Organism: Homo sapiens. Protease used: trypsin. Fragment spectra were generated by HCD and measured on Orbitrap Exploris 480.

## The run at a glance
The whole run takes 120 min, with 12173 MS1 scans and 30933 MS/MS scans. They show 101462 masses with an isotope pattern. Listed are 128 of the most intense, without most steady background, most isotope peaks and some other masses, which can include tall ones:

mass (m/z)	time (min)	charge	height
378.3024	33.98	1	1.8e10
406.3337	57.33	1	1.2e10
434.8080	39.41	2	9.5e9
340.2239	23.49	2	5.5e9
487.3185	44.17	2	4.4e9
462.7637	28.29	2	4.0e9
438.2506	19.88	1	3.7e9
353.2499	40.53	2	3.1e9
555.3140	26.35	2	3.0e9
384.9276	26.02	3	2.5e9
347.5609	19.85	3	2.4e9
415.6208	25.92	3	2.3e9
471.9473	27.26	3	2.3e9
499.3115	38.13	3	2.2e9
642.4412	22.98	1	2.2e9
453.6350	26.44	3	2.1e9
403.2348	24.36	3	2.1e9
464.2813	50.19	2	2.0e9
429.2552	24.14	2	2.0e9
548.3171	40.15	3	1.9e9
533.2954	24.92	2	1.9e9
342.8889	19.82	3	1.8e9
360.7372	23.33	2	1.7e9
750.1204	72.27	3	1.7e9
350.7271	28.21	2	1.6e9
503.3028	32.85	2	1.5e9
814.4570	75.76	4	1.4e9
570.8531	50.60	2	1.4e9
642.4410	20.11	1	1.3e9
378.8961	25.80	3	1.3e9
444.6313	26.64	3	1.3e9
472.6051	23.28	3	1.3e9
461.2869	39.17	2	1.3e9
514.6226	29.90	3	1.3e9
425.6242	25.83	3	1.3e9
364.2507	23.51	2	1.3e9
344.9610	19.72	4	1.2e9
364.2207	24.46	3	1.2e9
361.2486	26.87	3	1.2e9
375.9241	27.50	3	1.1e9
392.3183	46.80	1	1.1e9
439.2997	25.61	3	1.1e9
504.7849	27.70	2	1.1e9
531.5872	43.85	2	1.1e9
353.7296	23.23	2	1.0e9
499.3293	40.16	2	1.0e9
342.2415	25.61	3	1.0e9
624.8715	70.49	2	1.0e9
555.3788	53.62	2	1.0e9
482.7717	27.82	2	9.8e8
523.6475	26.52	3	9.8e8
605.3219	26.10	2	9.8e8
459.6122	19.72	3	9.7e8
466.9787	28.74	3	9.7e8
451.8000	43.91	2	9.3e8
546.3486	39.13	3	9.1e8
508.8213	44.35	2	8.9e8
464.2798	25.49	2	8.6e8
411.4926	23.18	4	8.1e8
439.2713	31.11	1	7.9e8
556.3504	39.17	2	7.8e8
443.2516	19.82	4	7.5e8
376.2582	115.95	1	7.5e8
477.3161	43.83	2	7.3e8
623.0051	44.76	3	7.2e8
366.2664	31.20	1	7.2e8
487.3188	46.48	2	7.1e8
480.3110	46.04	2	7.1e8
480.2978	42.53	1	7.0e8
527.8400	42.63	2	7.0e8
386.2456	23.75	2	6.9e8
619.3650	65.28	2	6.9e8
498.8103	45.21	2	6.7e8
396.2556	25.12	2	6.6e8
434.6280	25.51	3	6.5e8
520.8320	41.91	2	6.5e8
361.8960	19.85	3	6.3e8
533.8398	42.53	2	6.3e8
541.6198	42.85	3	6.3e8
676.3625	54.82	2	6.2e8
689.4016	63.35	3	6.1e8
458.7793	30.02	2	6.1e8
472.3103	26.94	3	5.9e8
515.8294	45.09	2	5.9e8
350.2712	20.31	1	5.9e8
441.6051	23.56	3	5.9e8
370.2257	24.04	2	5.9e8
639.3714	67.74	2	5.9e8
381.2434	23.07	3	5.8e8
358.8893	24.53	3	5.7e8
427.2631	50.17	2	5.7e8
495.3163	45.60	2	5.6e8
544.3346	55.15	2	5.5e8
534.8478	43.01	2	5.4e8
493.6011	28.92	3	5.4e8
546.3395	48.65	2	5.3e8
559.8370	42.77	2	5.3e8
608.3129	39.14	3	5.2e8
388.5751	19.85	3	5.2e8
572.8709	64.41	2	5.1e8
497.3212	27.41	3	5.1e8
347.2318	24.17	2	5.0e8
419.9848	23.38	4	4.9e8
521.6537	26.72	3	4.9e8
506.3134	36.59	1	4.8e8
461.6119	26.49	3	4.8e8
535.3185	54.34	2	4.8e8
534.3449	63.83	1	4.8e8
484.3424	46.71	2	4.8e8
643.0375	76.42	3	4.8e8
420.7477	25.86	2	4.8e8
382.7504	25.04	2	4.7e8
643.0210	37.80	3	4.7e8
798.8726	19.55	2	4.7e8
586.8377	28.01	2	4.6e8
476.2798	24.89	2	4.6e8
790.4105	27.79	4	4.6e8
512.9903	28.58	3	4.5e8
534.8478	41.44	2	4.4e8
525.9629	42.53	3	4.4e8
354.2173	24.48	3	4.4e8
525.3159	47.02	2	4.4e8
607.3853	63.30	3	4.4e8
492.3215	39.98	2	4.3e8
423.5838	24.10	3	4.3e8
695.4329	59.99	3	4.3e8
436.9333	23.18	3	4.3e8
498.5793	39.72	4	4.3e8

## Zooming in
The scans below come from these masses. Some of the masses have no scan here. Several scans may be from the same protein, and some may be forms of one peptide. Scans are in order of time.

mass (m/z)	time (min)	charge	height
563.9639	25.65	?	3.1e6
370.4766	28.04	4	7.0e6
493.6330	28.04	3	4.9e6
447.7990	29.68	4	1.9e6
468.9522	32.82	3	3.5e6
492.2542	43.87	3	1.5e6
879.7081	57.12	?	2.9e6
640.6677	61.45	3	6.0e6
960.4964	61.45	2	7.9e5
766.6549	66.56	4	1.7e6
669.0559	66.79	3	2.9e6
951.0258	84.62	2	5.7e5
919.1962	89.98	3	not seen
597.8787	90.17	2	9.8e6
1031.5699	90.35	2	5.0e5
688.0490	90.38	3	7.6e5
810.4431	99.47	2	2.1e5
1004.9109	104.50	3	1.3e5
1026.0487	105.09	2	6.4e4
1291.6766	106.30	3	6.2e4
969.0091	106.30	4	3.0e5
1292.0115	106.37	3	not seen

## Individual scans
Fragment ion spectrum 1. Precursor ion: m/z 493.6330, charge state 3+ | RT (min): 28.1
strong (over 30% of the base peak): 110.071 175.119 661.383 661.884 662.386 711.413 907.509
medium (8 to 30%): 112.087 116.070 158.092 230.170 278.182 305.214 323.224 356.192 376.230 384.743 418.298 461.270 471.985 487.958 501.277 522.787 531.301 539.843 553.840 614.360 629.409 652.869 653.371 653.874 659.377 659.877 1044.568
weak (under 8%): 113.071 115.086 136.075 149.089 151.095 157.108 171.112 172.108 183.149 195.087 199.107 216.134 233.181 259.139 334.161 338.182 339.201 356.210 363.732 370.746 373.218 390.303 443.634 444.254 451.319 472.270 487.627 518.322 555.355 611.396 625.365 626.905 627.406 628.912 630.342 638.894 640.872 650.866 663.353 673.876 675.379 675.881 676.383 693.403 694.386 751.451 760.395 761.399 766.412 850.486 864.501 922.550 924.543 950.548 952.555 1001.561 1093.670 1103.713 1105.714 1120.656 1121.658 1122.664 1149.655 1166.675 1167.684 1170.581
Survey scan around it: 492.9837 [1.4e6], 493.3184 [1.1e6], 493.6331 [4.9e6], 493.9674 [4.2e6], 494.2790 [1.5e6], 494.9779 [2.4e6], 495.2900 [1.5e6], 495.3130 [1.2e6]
Plausible peptides:
1. [+304.2071]-LHGRPLGAPTR, confident
From: Laminin subunit alpha-5 (LAMA5, O15230)
Assignments:
ion	m/z
y7+	711.41
y1+	175.12
immonium H	110.07
y9-NH3+	907.51
b8++	553.84
y10-NH3++	522.79
y5+	501.28
b1+	418.30
y3-NH3+	356.19
b4++	384.74
y10-NH3+	1044.57
b4-NH3++	376.23
immonium R-NH3	112.09
y1-NH3+	158.09
cleaved tag	305.21
y10++	531.30
y6+	614.36
b2++	278.18
precursor-NH3+++	487.96
b7++	518.32
y3+	373.22
a1+	390.30
b2+	555.36
y8-NH3+	850.49
y7-NH3+	694.39
b4-NH3+	751.45
y7++	356.21
y2-NH3+	259.14
internal LG	171.11
internal PT	199.11
y7-H2O+	693.40
y9+	924.54
internal PLGA	339.20
y1-H2O+	157.11
precursor-H2O+++	487.63
y4+	444.25
internal HG	195.09

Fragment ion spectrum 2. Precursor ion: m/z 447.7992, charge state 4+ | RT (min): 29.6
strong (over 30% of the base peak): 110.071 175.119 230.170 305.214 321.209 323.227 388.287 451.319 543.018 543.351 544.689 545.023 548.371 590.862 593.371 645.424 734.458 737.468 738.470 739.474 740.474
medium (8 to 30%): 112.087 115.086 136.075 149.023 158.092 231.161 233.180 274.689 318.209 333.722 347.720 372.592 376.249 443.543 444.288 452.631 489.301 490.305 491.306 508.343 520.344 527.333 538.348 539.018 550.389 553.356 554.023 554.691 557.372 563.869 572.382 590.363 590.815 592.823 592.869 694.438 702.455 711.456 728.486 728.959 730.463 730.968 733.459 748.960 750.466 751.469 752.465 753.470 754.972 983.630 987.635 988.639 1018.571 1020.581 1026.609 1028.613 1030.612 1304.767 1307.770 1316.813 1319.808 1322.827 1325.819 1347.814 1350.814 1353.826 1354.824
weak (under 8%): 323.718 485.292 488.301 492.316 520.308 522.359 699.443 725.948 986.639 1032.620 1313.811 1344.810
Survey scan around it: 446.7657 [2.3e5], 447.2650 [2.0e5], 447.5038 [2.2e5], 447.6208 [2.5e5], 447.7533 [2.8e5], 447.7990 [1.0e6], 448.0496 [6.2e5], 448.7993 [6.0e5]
Plausible peptides:
1. [+304.2071]-RLHK[+304.2071]PPK[+304.2071], fairly confident
From: Alpha-actinin-1 (ACTN1, P12814)
Assignments:
ion	m/z
y1+	451.32
cleaved tag	305.21
immonium H	110.07
y3+	645.42
y2+	548.37
b3+	711.46
b4-NH3++	563.87
b2-NH3+	557.37
precursor-NH3++++	443.54
y2++	274.69
b4++	572.38
immonium R-NH3	112.09
b3-NH3++	347.72
b1++	231.16

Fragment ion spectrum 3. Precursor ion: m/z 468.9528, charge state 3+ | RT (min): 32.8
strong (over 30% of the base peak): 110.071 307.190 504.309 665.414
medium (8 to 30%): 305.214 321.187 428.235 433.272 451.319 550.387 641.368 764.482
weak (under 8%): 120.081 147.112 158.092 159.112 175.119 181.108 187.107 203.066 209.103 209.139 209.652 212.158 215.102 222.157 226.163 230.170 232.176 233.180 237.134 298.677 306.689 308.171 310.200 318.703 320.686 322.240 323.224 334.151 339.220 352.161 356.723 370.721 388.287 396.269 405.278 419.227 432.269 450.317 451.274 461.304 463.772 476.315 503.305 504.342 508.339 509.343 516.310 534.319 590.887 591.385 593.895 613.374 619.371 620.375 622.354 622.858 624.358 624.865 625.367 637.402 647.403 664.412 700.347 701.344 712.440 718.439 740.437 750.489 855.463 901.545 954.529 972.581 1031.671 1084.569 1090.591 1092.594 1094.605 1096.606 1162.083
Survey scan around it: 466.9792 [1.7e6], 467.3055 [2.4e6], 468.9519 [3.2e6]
Plausible peptides:
1. [+304.2071]-QAHVDVK[+304.2071], confident
From: Succinate--CoA ligase [ADP-forming] subunit beta, mitochondrial (SUCLA2, Q9P2R7)
Assignments:
ion	m/z
immonium H	110.07
b2+	504.31
y3+	665.41
b1+	433.27
y1+	451.32
b3++	321.19
b5++	428.24
y2+	550.39
b3+	641.37
y4+	764.48
cleaved tag	305.21
b5+	855.46
a2+	476.32
internal VD-CO	187.11
a3+	613.37
internal AH-CO	181.11
internal HVD	352.16
a1+	405.28
b4++	370.72
internal HV-CO	209.14
internal AH	209.10
internal HV	237.13
y5++	451.27
y3-H2O+	647.40
internal VD	215.10
y1++	226.16
y5+	901.55
a4+	712.44
b5-H2O++	419.23
b6+	954.53
b4+	740.44
internal AHV	308.17
y6+	972.58

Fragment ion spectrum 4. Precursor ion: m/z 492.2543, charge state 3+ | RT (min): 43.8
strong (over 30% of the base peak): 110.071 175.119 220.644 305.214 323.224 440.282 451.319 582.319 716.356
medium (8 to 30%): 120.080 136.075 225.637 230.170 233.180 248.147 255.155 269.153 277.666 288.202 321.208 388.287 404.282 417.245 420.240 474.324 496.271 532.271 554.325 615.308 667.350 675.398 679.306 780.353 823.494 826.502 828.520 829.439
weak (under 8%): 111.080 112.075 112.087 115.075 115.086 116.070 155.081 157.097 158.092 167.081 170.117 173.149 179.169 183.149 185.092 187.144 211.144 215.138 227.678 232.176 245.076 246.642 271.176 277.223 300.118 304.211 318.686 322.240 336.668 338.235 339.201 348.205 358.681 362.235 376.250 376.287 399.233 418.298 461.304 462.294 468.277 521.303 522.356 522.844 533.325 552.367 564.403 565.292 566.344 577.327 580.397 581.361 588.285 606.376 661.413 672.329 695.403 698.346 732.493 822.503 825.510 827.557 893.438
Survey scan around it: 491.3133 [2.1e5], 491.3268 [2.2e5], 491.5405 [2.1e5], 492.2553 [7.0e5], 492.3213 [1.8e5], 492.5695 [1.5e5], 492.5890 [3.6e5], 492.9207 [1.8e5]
Plausible peptides:
1. [+304.2071]-NYITM[+15.9949]DELR, confident
From: Alpha-actinin-1 (ACTN1, P12814)
Assignments:
ion	m/z
b2+	582.32
y6-CH4SO+	716.36
cleaved tag	305.21
y1+	175.12
y6+	780.35
y2+	288.20
a2+	554.33
y4+	532.27
y5-CH4SO+	615.31
y3+	417.25
y7-CH4SO+	829.44
y5+	679.31
immonium Y	136.08
y1-NH3+	158.09
b2-NH3+	565.29
y2-NH3+	271.18
y7+	893.44
immonium R-NH3	112.09
y3-H2O+	399.23
b3+	695.40

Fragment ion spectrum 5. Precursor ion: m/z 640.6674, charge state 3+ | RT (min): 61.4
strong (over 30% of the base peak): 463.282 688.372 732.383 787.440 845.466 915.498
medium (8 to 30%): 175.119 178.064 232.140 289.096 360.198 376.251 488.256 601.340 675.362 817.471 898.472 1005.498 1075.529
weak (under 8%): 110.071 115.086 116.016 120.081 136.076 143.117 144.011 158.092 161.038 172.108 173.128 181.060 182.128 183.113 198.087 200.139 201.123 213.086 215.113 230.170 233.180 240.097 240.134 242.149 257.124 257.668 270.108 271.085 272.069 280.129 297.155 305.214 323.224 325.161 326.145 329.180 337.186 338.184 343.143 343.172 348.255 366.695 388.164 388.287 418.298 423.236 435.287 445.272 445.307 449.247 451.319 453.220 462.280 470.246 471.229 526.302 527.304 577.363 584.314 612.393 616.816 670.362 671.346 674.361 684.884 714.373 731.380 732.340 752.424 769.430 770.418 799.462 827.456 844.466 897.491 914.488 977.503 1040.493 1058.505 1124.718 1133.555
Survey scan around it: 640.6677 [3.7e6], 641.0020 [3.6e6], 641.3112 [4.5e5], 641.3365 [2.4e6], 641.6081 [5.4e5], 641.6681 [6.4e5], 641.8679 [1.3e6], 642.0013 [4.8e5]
Plausible peptides:
1. [+304.2071]-ASPDGLC[+57.0215]QVSLQQGR, confident
From: Laminin subunit alpha-5 (LAMA5, O15230)
Assignments:
ion	m/z
y6+	688.37
b5+	732.38
b6+	845.47
y7+	787.44
b2+	463.28
y8+	915.50
y9+	1075.53
b4+	675.36
internal C[+57.0215]Q	289.10
a6+	817.47
y4+	488.26
b1+	376.25
y5+	601.34
y8-NH3+	898.47
y1+	175.12
b7+	1005.50
y3+	360.20
y2+	232.14
b6-H2O+	827.46
internal PD	213.09
b2-H2O+	445.27
cleaved tag	305.21
y9-NH3+	1058.51
y4-NH3+	471.23
internal PDG	270.11
y6-NH3+	671.35
internal SL-CO	173.13
y1-NH3+	158.09
y3-NH3+	343.17
internal SL-H2O	183.11
internal QQ	257.12
y8-H2O+	897.49
internal SLQ	329.18
y2-NH3+	215.11
b8+	1133.56
a7+	977.50
internal SL	201.12
a2+	435.29
y5-NH3+	584.31
a1+	348.26
internal C[+57.0215]QV	388.16
y7-H2O+	769.43
internal LQ	242.15
y8-H2O++	449.25
y6-H2O+	670.36
y7-NH3+	770.42
y4-H2O+	470.25
b5-H2O+	714.37

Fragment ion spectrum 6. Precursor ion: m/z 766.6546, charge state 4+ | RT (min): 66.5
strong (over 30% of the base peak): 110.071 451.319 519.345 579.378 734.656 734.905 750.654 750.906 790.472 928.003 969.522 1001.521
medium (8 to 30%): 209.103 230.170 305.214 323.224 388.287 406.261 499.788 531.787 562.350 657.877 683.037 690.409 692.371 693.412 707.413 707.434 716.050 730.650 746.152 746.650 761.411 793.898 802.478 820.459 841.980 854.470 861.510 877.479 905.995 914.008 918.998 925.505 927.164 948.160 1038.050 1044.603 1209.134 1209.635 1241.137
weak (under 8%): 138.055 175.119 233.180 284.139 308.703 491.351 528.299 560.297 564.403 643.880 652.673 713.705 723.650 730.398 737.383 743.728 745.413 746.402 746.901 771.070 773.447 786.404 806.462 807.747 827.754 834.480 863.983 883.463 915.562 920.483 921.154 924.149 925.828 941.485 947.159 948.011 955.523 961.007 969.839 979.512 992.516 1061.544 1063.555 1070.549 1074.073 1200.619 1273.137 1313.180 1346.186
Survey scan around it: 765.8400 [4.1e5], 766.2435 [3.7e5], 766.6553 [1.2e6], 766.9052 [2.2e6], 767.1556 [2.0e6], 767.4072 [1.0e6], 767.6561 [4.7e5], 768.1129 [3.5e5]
Plausible peptides:
1. [+304.2071]-TIPWLENRVPENTM[+15.9949]HAM[+15.9949]QQK[+304.2071], confident
From: Alpha-actinin-1 (ACTN1, P12814)
Assignments:
ion	m/z
immonium H	110.07
precursor-CH4SO++++ M+1	750.91
precursor-CH4SO++++	750.65
b2+	519.35
y1+	451.32
b13++	928.00
y4-CH4SO+	790.47
b14++	1001.52
y2+	579.38
b8++	657.88
b1+	406.26
y5-CH4SO+	861.51
b12++	877.48
b11++	820.46
y3-NH3+	690.41
y5+	925.51
b9++	707.41
y4+	854.47
y3+	707.43
b4+	802.48
b13-H2O++	919.00
cleaved tag	305.21
y2-NH3+	562.35
y18-CH4SO++	1241.14
y6-CH4SO++	499.79
y6++	531.79
b6+	1044.60
internal HA	209.10
b5+	915.56
a2+	491.35
b14-H2O++	992.52
b16+++	737.38
b15-NH3++	1061.54
internal PW	284.14
y18++	1273.14
b15+++	713.71

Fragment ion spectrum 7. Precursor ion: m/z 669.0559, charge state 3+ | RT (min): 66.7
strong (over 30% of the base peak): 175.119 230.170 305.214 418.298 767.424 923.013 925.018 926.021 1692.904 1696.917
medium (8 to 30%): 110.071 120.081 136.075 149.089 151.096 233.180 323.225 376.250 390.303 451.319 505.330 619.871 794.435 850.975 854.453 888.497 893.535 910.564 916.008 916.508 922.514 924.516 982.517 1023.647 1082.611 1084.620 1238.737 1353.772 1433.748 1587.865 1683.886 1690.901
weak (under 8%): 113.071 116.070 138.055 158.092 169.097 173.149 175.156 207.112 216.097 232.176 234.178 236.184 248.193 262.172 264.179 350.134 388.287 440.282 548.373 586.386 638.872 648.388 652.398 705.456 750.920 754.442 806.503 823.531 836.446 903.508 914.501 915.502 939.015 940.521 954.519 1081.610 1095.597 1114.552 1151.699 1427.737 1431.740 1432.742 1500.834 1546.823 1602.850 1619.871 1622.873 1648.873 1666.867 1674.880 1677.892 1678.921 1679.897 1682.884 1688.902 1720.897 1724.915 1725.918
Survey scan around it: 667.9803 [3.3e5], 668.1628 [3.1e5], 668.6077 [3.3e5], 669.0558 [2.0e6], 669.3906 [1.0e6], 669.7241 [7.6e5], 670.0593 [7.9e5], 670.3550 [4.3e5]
Plausible peptides: no peptide assigned

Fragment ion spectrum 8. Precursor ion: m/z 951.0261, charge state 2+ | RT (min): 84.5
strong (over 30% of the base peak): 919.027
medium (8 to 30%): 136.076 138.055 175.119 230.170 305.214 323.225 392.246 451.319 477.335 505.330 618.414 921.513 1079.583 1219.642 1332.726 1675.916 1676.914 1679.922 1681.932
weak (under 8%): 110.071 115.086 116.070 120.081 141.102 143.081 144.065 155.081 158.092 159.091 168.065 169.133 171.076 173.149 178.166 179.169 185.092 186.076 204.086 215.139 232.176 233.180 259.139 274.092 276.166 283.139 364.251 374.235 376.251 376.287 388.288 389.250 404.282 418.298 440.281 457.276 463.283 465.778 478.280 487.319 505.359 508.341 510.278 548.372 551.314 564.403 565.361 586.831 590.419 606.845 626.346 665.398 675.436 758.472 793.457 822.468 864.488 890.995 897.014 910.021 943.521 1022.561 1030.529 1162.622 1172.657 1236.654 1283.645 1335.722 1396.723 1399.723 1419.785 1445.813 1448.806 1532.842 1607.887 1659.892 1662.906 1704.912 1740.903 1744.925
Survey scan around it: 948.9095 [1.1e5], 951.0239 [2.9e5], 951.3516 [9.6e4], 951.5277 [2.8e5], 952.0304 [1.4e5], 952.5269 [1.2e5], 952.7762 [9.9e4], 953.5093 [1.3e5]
Plausible peptides:
1. [+304.2071]-SIIGM[+15.9949]GTGAGAYILTR, confident
From: Protein NDRG1 (NDRG1, Q92597)
Assignments:
ion	m/z
precursor-CH4SO++	919.03
y13-CH4SO+	1219.64
b1+	392.25
b2+	505.33
y1+	175.12
cleaved tag	305.21
y14-CH4SO+	1332.73
b3+	618.41
immonium Y	136.08
y9+	921.51
y11+	1079.58
a2+	477.34
a3+	590.42
y15-CH4SO+	1445.81
y13+	1283.65
y12-CH4SO+	1162.62
b4+	675.44
y2-NH3+	259.14
a1+	364.25
y10+	1022.56
b14-H2O+	1607.89
b2-H2O+	487.32
y7+	793.46
y1-NH3+	158.09
b11-CH4SO+	1172.66
b11+	1236.65
b13-CH4SO+	1448.81
y3+	389.25
b12-CH4SO+	1335.72
b5-CH4SO+	758.47
y2+	276.17
y8+	864.49
y14+	1396.72
b5+	822.47
b12+	1399.72
y5+	665.40

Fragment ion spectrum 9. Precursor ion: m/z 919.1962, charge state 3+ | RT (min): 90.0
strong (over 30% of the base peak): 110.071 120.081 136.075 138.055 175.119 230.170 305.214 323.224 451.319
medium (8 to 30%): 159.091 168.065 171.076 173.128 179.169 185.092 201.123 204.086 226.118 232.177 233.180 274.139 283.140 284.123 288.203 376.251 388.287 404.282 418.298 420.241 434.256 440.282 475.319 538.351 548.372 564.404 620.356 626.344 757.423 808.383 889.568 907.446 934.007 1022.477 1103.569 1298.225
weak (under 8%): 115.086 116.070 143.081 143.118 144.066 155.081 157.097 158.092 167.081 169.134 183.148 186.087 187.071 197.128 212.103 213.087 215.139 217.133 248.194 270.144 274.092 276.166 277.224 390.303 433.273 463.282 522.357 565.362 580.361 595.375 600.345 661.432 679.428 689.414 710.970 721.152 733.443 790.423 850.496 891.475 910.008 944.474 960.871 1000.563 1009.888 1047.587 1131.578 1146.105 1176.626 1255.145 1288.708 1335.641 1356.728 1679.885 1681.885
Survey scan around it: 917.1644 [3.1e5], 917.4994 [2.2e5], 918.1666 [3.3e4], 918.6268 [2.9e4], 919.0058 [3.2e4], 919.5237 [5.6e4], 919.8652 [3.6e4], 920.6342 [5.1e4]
Plausible peptides:
1. [+304.2071]-EMQDVDLAEVK[+304.2071]PLVEK[+304.2071], confident
From: Protein NDRG1 (NDRG1, Q92597)
Assignments:
ion	m/z
y1+	451.32
cleaved tag	305.21
y5+	889.57
b11++	934.01
b6+	1022.48
b1+	434.26
b4+	808.38
b5+	907.45
y2+	580.36
b9+	1335.64
y3+	679.43
y6++	661.43
y7++	710.97

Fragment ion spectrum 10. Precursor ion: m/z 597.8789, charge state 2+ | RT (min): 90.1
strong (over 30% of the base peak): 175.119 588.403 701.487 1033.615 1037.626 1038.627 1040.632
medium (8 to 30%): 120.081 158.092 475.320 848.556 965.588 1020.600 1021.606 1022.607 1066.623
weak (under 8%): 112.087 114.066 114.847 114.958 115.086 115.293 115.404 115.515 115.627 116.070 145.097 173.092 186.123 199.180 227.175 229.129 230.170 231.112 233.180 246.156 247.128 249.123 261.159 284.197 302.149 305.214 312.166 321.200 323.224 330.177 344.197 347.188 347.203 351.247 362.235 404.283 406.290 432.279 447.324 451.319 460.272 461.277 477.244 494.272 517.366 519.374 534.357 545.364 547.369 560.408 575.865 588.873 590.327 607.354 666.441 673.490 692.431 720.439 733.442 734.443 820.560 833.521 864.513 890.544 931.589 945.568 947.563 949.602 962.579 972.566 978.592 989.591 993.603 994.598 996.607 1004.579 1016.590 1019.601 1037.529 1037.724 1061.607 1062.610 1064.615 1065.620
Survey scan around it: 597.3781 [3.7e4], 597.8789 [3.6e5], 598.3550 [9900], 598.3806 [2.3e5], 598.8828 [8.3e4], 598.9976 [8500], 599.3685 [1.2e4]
Plausible peptides:
1. [+304.2071]-GLLLFTAR, confident
From: Laminin subunit alpha-5 (LAMA5, O15230)
Assignments:
ion	m/z
y1+	175.12
b3+	588.40
b4+	701.49
immonium F	120.08
b2+	475.32
y1-NH3+	158.09
b5+	848.56
y2+	246.16
y4+	494.27
b1+	362.24
y3-NH3+	330.18
y2-NH3+	229.13
y5+	607.35
y6+	720.44
y3+	347.20
immonium R-NH3	112.09
y7+	833.52
y4-NH3+	477.24
a4+	673.49
b6+	949.60
a3+	560.41
cleaved tag	305.21
a5+	820.56
a2+	447.32
precursor-H2O++	588.87
b6-H2O+	931.59
y5-NH3+	590.33

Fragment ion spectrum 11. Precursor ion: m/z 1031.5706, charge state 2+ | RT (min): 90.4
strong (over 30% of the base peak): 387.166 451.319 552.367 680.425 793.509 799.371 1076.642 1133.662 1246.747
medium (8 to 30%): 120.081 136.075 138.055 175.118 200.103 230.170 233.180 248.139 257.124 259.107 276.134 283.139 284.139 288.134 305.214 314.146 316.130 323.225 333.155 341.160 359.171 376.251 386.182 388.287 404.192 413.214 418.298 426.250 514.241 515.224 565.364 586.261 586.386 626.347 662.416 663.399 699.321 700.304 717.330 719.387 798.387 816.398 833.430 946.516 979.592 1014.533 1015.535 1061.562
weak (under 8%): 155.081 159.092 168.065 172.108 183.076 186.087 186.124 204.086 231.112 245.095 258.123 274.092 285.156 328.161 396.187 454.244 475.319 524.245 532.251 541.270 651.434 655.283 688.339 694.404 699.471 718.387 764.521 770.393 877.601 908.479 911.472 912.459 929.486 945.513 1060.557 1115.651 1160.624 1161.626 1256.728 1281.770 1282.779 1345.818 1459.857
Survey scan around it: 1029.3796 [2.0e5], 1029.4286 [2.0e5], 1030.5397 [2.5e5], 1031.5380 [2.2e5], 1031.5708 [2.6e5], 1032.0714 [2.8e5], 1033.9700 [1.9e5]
Plausible peptides:
1. QFGAQANVIGPWIQTK[+304.2071], confident
From: Alpha-actinin-1 (ACTN1, P12814)
Assignments:
ion	m/z
y7+	1133.66
y3+	680.43
y1+	451.32
y2+	552.37
y6+	1076.64
y8+	1246.75
y4+	793.51
b8-NH3+	799.37
b4-NH3+	387.17
b5-NH3+	515.22
b6-NH3+	586.26
b4+	404.19
b3-NH3+	316.13
cleaved tag	305.21
immonium F	120.08
b7-NH3+	700.30
b2+	276.13
b7-H2O+	699.32
y3-NH3+	663.40
internal GAQ	257.12
internal GPW	341.16
b8-H2O+	798.39
internal AQ	200.10
internal PW	284.14
b2-NH3+	259.11
b4-H2O+	386.18
internal QAN	314.15
b3+	333.16
y5+	979.59
a2+	248.14
b7+	717.33
internal QANV	413.21
b5-H2O+	514.24
y3-H2O+	662.42
b8+	816.40
immonium W	159.09
b9-H2O+	911.47
y10+	1459.86
internal IGPW	454.24
y9+	1345.82
y7-H2O+	1115.65
internal GP	155.08
internal GAQA	328.16
b2-H2O+	258.12
internal ANV	285.16
internal AN	186.09
internal AQ-CO	172.11
b5+	532.25
b9+	929.49
b9-NH3+	912.46

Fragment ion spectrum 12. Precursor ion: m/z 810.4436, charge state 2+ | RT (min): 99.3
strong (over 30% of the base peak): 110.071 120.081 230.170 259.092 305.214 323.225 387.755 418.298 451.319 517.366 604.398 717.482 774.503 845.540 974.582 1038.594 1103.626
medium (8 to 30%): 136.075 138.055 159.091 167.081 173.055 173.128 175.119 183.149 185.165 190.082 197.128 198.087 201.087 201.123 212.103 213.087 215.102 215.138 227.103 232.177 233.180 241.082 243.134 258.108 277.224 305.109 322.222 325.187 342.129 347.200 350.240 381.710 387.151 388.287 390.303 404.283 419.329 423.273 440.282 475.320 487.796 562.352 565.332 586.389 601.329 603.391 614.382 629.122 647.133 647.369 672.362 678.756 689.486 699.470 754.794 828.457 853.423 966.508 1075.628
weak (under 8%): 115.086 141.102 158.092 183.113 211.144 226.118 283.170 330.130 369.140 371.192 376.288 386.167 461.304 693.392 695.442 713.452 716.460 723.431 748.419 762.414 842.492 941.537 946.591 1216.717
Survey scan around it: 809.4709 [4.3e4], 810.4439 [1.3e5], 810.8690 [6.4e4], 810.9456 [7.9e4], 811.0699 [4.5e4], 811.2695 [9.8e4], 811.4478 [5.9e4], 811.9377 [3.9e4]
Plausible peptides:
1. [+304.2071]-LVSIGAEEIVDGN, confident
From: Alpha-actinin-1 (ACTN1, P12814) (or a close relative)
Assignments:
ion	m/z
b8+	1103.63
b1+	418.30
b5+	774.50
b3+	604.40
b6+	845.54
b4+	717.48
b2+	517.37
cleaved tag	305.21
b7+	974.58
b4-H2O+	699.47
y2+	190.08
b3-H2O+	586.39
internal GAE	258.11
a1+	390.30
y2-NH3+	173.06
a8+	1075.63
y4-NH3+	387.15
a4+	689.49
y3+	305.11
internal AEE	330.13
a7+	946.59
y4-H2O+	386.17
internal IGAE	371.19
b9+	1216.72

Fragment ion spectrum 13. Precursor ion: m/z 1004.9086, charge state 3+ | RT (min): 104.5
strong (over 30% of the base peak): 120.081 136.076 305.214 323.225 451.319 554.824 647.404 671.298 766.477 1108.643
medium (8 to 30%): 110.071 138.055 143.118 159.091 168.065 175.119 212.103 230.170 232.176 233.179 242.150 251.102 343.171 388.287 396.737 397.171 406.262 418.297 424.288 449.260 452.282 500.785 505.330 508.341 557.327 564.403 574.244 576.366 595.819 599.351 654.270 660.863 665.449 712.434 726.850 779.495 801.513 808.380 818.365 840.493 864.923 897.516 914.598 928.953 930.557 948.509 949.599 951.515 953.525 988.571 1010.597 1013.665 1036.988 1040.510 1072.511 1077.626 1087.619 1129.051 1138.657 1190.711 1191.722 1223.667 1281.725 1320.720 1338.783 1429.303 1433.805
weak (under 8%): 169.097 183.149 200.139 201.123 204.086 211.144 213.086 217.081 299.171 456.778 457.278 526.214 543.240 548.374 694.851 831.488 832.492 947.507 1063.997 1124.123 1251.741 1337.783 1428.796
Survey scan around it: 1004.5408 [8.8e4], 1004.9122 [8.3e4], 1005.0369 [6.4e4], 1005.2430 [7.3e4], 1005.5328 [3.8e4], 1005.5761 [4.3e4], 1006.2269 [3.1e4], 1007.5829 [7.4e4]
Plausible peptides:
1. [+304.2071]-FFLQGIQLNTILPDARDPAFK[+304.2071], confident
From: Lysosome-associated membrane glycoprotein 1 (LAMP1, P11279)
Assignments:
ion	m/z
y1+	451.32
y7++	554.82
y7+	1108.64
immonium F	120.08
y4+	766.48
cleaved tag	305.21
b1+	452.28
b5+	897.52
y9+	1320.72
b4+	840.49
b3+	712.43
b6+	1010.60
b2+	599.35
b7+	1138.66
a1+	424.29
y8+	1223.67
internal DAR	343.17
y9++	660.86
y10+	1433.81
b8+	1251.74
internal LQG	299.17
b17++	1124.12

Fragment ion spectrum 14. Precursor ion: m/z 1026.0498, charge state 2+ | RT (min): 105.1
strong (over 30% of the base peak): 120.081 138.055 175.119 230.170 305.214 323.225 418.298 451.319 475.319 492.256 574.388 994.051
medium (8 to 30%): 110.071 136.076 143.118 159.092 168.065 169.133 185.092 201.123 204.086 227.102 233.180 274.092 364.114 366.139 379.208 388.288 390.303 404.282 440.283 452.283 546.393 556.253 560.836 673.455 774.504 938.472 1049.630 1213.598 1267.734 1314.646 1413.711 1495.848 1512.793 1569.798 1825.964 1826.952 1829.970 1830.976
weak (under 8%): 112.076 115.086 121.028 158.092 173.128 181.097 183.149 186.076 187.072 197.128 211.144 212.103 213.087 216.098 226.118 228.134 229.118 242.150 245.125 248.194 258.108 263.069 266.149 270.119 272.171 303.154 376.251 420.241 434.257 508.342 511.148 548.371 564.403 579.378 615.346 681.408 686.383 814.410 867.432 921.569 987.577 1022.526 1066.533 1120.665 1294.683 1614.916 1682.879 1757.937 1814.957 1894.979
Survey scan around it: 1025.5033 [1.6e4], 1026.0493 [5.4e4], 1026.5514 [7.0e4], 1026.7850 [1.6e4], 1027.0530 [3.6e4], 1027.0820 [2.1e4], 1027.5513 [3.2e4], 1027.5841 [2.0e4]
Plausible peptides:
1. [+304.2071]-LGVVTFQAFIDFM[+15.9949]SR, confident
From: Alpha-actinin-1 (ACTN1, P12814)
Assignments:
ion	m/z
precursor-CH4SO++	994.05
immonium F	120.08
b1+	418.30
y4-CH4SO+	492.26
cleaved tag	305.21
b3+	574.39
y1+	175.12
b2+	475.32
y14-CH4SO+	1569.80
b4+	673.46
y11-CH4SO+	1314.65
y4+	556.25
y12-CH4SO+	1413.71
b5+	774.50
a1+	390.30
a3+	546.39
b9+	1267.73
b7+	1049.63
y8-CH4SO+	938.47
b11+	1495.85
y10-CH4SO+	1213.60
b6+	921.57
b8+	1120.67
y7-CH4SO+	867.43
y1-NH3+	158.09
y2-NH3+	245.13
y9-CH4SO+	1066.53

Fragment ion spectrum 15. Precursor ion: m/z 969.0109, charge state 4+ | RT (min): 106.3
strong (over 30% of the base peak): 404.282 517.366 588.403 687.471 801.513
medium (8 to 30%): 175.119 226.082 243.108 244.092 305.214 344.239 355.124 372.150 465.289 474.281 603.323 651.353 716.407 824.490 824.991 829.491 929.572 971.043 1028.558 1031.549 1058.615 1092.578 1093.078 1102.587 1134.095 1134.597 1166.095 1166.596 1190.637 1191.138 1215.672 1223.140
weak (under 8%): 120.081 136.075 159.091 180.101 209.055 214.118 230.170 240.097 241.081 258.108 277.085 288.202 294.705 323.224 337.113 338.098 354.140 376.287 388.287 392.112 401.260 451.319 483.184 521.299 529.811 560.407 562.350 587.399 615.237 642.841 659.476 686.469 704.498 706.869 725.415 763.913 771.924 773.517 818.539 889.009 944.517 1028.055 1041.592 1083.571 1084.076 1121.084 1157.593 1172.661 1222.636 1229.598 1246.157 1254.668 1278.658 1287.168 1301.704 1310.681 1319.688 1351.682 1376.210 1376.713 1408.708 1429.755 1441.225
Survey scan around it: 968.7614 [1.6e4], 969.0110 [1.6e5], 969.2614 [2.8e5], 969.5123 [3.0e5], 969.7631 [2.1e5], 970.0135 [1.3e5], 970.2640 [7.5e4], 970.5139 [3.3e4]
Plausible peptides:
1. [+304.2071]-VLAVNQENEQLM[+15.9949]EDYEK[+304.2071]LASDLLEWIR, confident
From: Alpha-actinin-1 (ACTN1, P12814)
Assignments:
ion	m/z
b3+	588.40
b4+	687.47
b2+	517.37
b5+	801.51
b1+	404.28
y9+	1102.59
y8+	1031.55
y6+	829.49
y16-CH4SO++ M+1	1134.60
y17-CH4SO++ M+1	1191.14
y1+	175.12
b6+	929.57
y15++ M+1	1093.08
b7+	1058.62
y16++ M+1	1166.60
y3+	474.28
internal NQ	243.11
y16-CH4SO++	1134.10
y14++ M+1	1028.56
y11++ M+1	824.99
y15++	1092.58
y10+	1215.67
y17++ M+1	1223.14
internal NQE	372.15
internal EN	244.09
cleaved tag	305.21
internal EN-H2O	226.08
y17-CH4SO++	1190.64
y16++	1166.10
y4+	603.32
y11++	824.49
y5+	716.41
y7+	944.52
y14++	1028.06
a1+	376.29
y12++	889.01
internal QE	258.11
y17++	1222.64
b9+	1301.70
b8+	1172.66
a4+	659.48
y2+	288.20
y15-H2O++ M+1	1084.08
internal VN	214.12
internal QE-H2O	240.10
immonium Y	136.08
immonium W	159.09
internal M[+15.9949]E	277.09
a3+	560.41
y15-H2O++	1083.57
b7-NH3+	1041.59
internal M[+15.9949]ED	392.11
internal EK[+304.2071]	562.35
internal NQE-H2O	354.14
b10+	1429.76
a5+	773.52
internal YEK[+304.2071]	725.42

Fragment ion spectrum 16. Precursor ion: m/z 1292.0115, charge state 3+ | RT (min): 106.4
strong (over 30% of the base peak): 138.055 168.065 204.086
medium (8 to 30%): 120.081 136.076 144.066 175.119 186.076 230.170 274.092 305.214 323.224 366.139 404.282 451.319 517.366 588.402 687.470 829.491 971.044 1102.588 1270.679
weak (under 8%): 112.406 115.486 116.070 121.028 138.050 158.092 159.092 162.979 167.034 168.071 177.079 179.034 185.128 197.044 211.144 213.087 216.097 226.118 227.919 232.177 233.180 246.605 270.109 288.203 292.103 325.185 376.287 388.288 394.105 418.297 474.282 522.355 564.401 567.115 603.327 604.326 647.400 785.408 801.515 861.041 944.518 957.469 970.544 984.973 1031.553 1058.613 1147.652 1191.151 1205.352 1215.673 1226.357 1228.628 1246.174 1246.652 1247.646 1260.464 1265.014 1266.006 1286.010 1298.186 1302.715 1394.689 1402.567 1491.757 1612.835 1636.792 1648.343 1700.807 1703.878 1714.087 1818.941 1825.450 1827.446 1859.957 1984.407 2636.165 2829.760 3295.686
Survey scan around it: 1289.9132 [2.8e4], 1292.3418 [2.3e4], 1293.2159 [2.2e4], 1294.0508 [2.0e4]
Plausible peptides:
1. [+304.2071]-VLAVNQENEQLM[+15.9949]EDYEK[+304.2071]LASDLLEWIR via the M+1 peak, confident
From: Alpha-actinin-1 (ACTN1, P12814)
Assignments:
ion	m/z
y1+	175.12
b1+	404.28
b2+	517.37
cleaved tag	305.21
b3+	588.40
b4+	687.47
y6+	829.49
y13++ M+1	971.04
y9+	1102.59
immonium Y	136.08
a1+	376.29
y3+	474.28
y10+	1215.67
y2+	288.20
b5+	801.52
y8+	1031.55
precursor-NH3+++	1286.01
immonium W	159.09
y4+ M+1	604.33
y7+	944.52
y13++	970.54
b7+	1058.61
y4+	603.33
y1-NH3+	158.09

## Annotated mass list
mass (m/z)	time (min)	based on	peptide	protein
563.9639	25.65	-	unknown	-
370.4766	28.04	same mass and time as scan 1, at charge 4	[+304.2071]-LHGRPLGAPTR	LAMA5
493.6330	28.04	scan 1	[+304.2071]-LHGRPLGAPTR	LAMA5
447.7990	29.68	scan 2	[+304.2071]-RLHK[+304.2071]PPK[+304.2071]	ACTN1
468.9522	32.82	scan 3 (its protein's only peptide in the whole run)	[+304.2071]-QAHVDVK[+304.2071]	SUCLA2 (rests on one peptide)
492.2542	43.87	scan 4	[+304.2071]-NYITM[+15.9949]DELR	ACTN1
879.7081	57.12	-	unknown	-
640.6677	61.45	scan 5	[+304.2071]-ASPDGLC[+57.0215]QVSLQQGR	LAMA5
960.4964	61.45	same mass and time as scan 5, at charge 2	[+304.2071]-ASPDGLC[+57.0215]QVSLQQGR	LAMA5
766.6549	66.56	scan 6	[+304.2071]-TIPWLENRVPENTM[+15.9949]HAM[+15.9949]QQK[+304.2071]	ACTN1
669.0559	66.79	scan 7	unknown	-
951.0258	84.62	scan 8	[+304.2071]-SIIGM[+15.9949]GTGAGAYILTR	NDRG1
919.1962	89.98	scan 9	[+304.2071]-EMQDVDLAEVK[+304.2071]PLVEK[+304.2071]	NDRG1
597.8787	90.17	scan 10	[+304.2071]-GLLLFTAR	LAMA5
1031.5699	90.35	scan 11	QFGAQANVIGPWIQTK[+304.2071]	ACTN1
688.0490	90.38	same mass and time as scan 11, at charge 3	QFGAQANVIGPWIQTK[+304.2071]	ACTN1
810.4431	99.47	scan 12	[+304.2071]-LVSIGAEEIVDGN	ACTN1 (or a close relative)
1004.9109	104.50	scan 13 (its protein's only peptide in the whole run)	[+304.2071]-FFLQGIQLNTILPDARDPAFK[+304.2071]	LAMP1 (rests on one peptide)
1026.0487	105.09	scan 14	[+304.2071]-LGVVTFQAFIDFM[+15.9949]SR	ACTN1
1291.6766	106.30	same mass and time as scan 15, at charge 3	[+304.2071]-VLAVNQENEQLM[+15.9949]EDYEK[+304.2071]LASDLLEWIR	ACTN1
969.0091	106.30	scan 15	[+304.2071]-VLAVNQENEQLM[+15.9949]EDYEK[+304.2071]LASDLLEWIR	ACTN1
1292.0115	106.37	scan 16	[+304.2071]-VLAVNQENEQLM[+15.9949]EDYEK[+304.2071]LASDLLEWIR via the M+1 peak	ACTN1

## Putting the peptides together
- Scans 1, 5 and 10: 3 peptides of Laminin subunit alpha-5 (LAMA5, O15230). These scans cover residues 3166-3180, 3377-3384 and 3496-3506 of its 3695 residues.
- Scans 2, 4, 6, 11, 12, 14, 15 and 16: 7 peptides of Alpha-actinin-1 (ACTN1, P12814). These scans cover residues 107-119, 265-291, 293-312, 321-327, 634-649, 804-818 and 841-849 of its 892 residues. 1 of the peptides could also come from a close relative.
- Scans 8 and 9: 2 peptides of Protein NDRG1 (NDRG1, Q92597). These scans cover residues 4-19 and 133-148 of its 394 residues.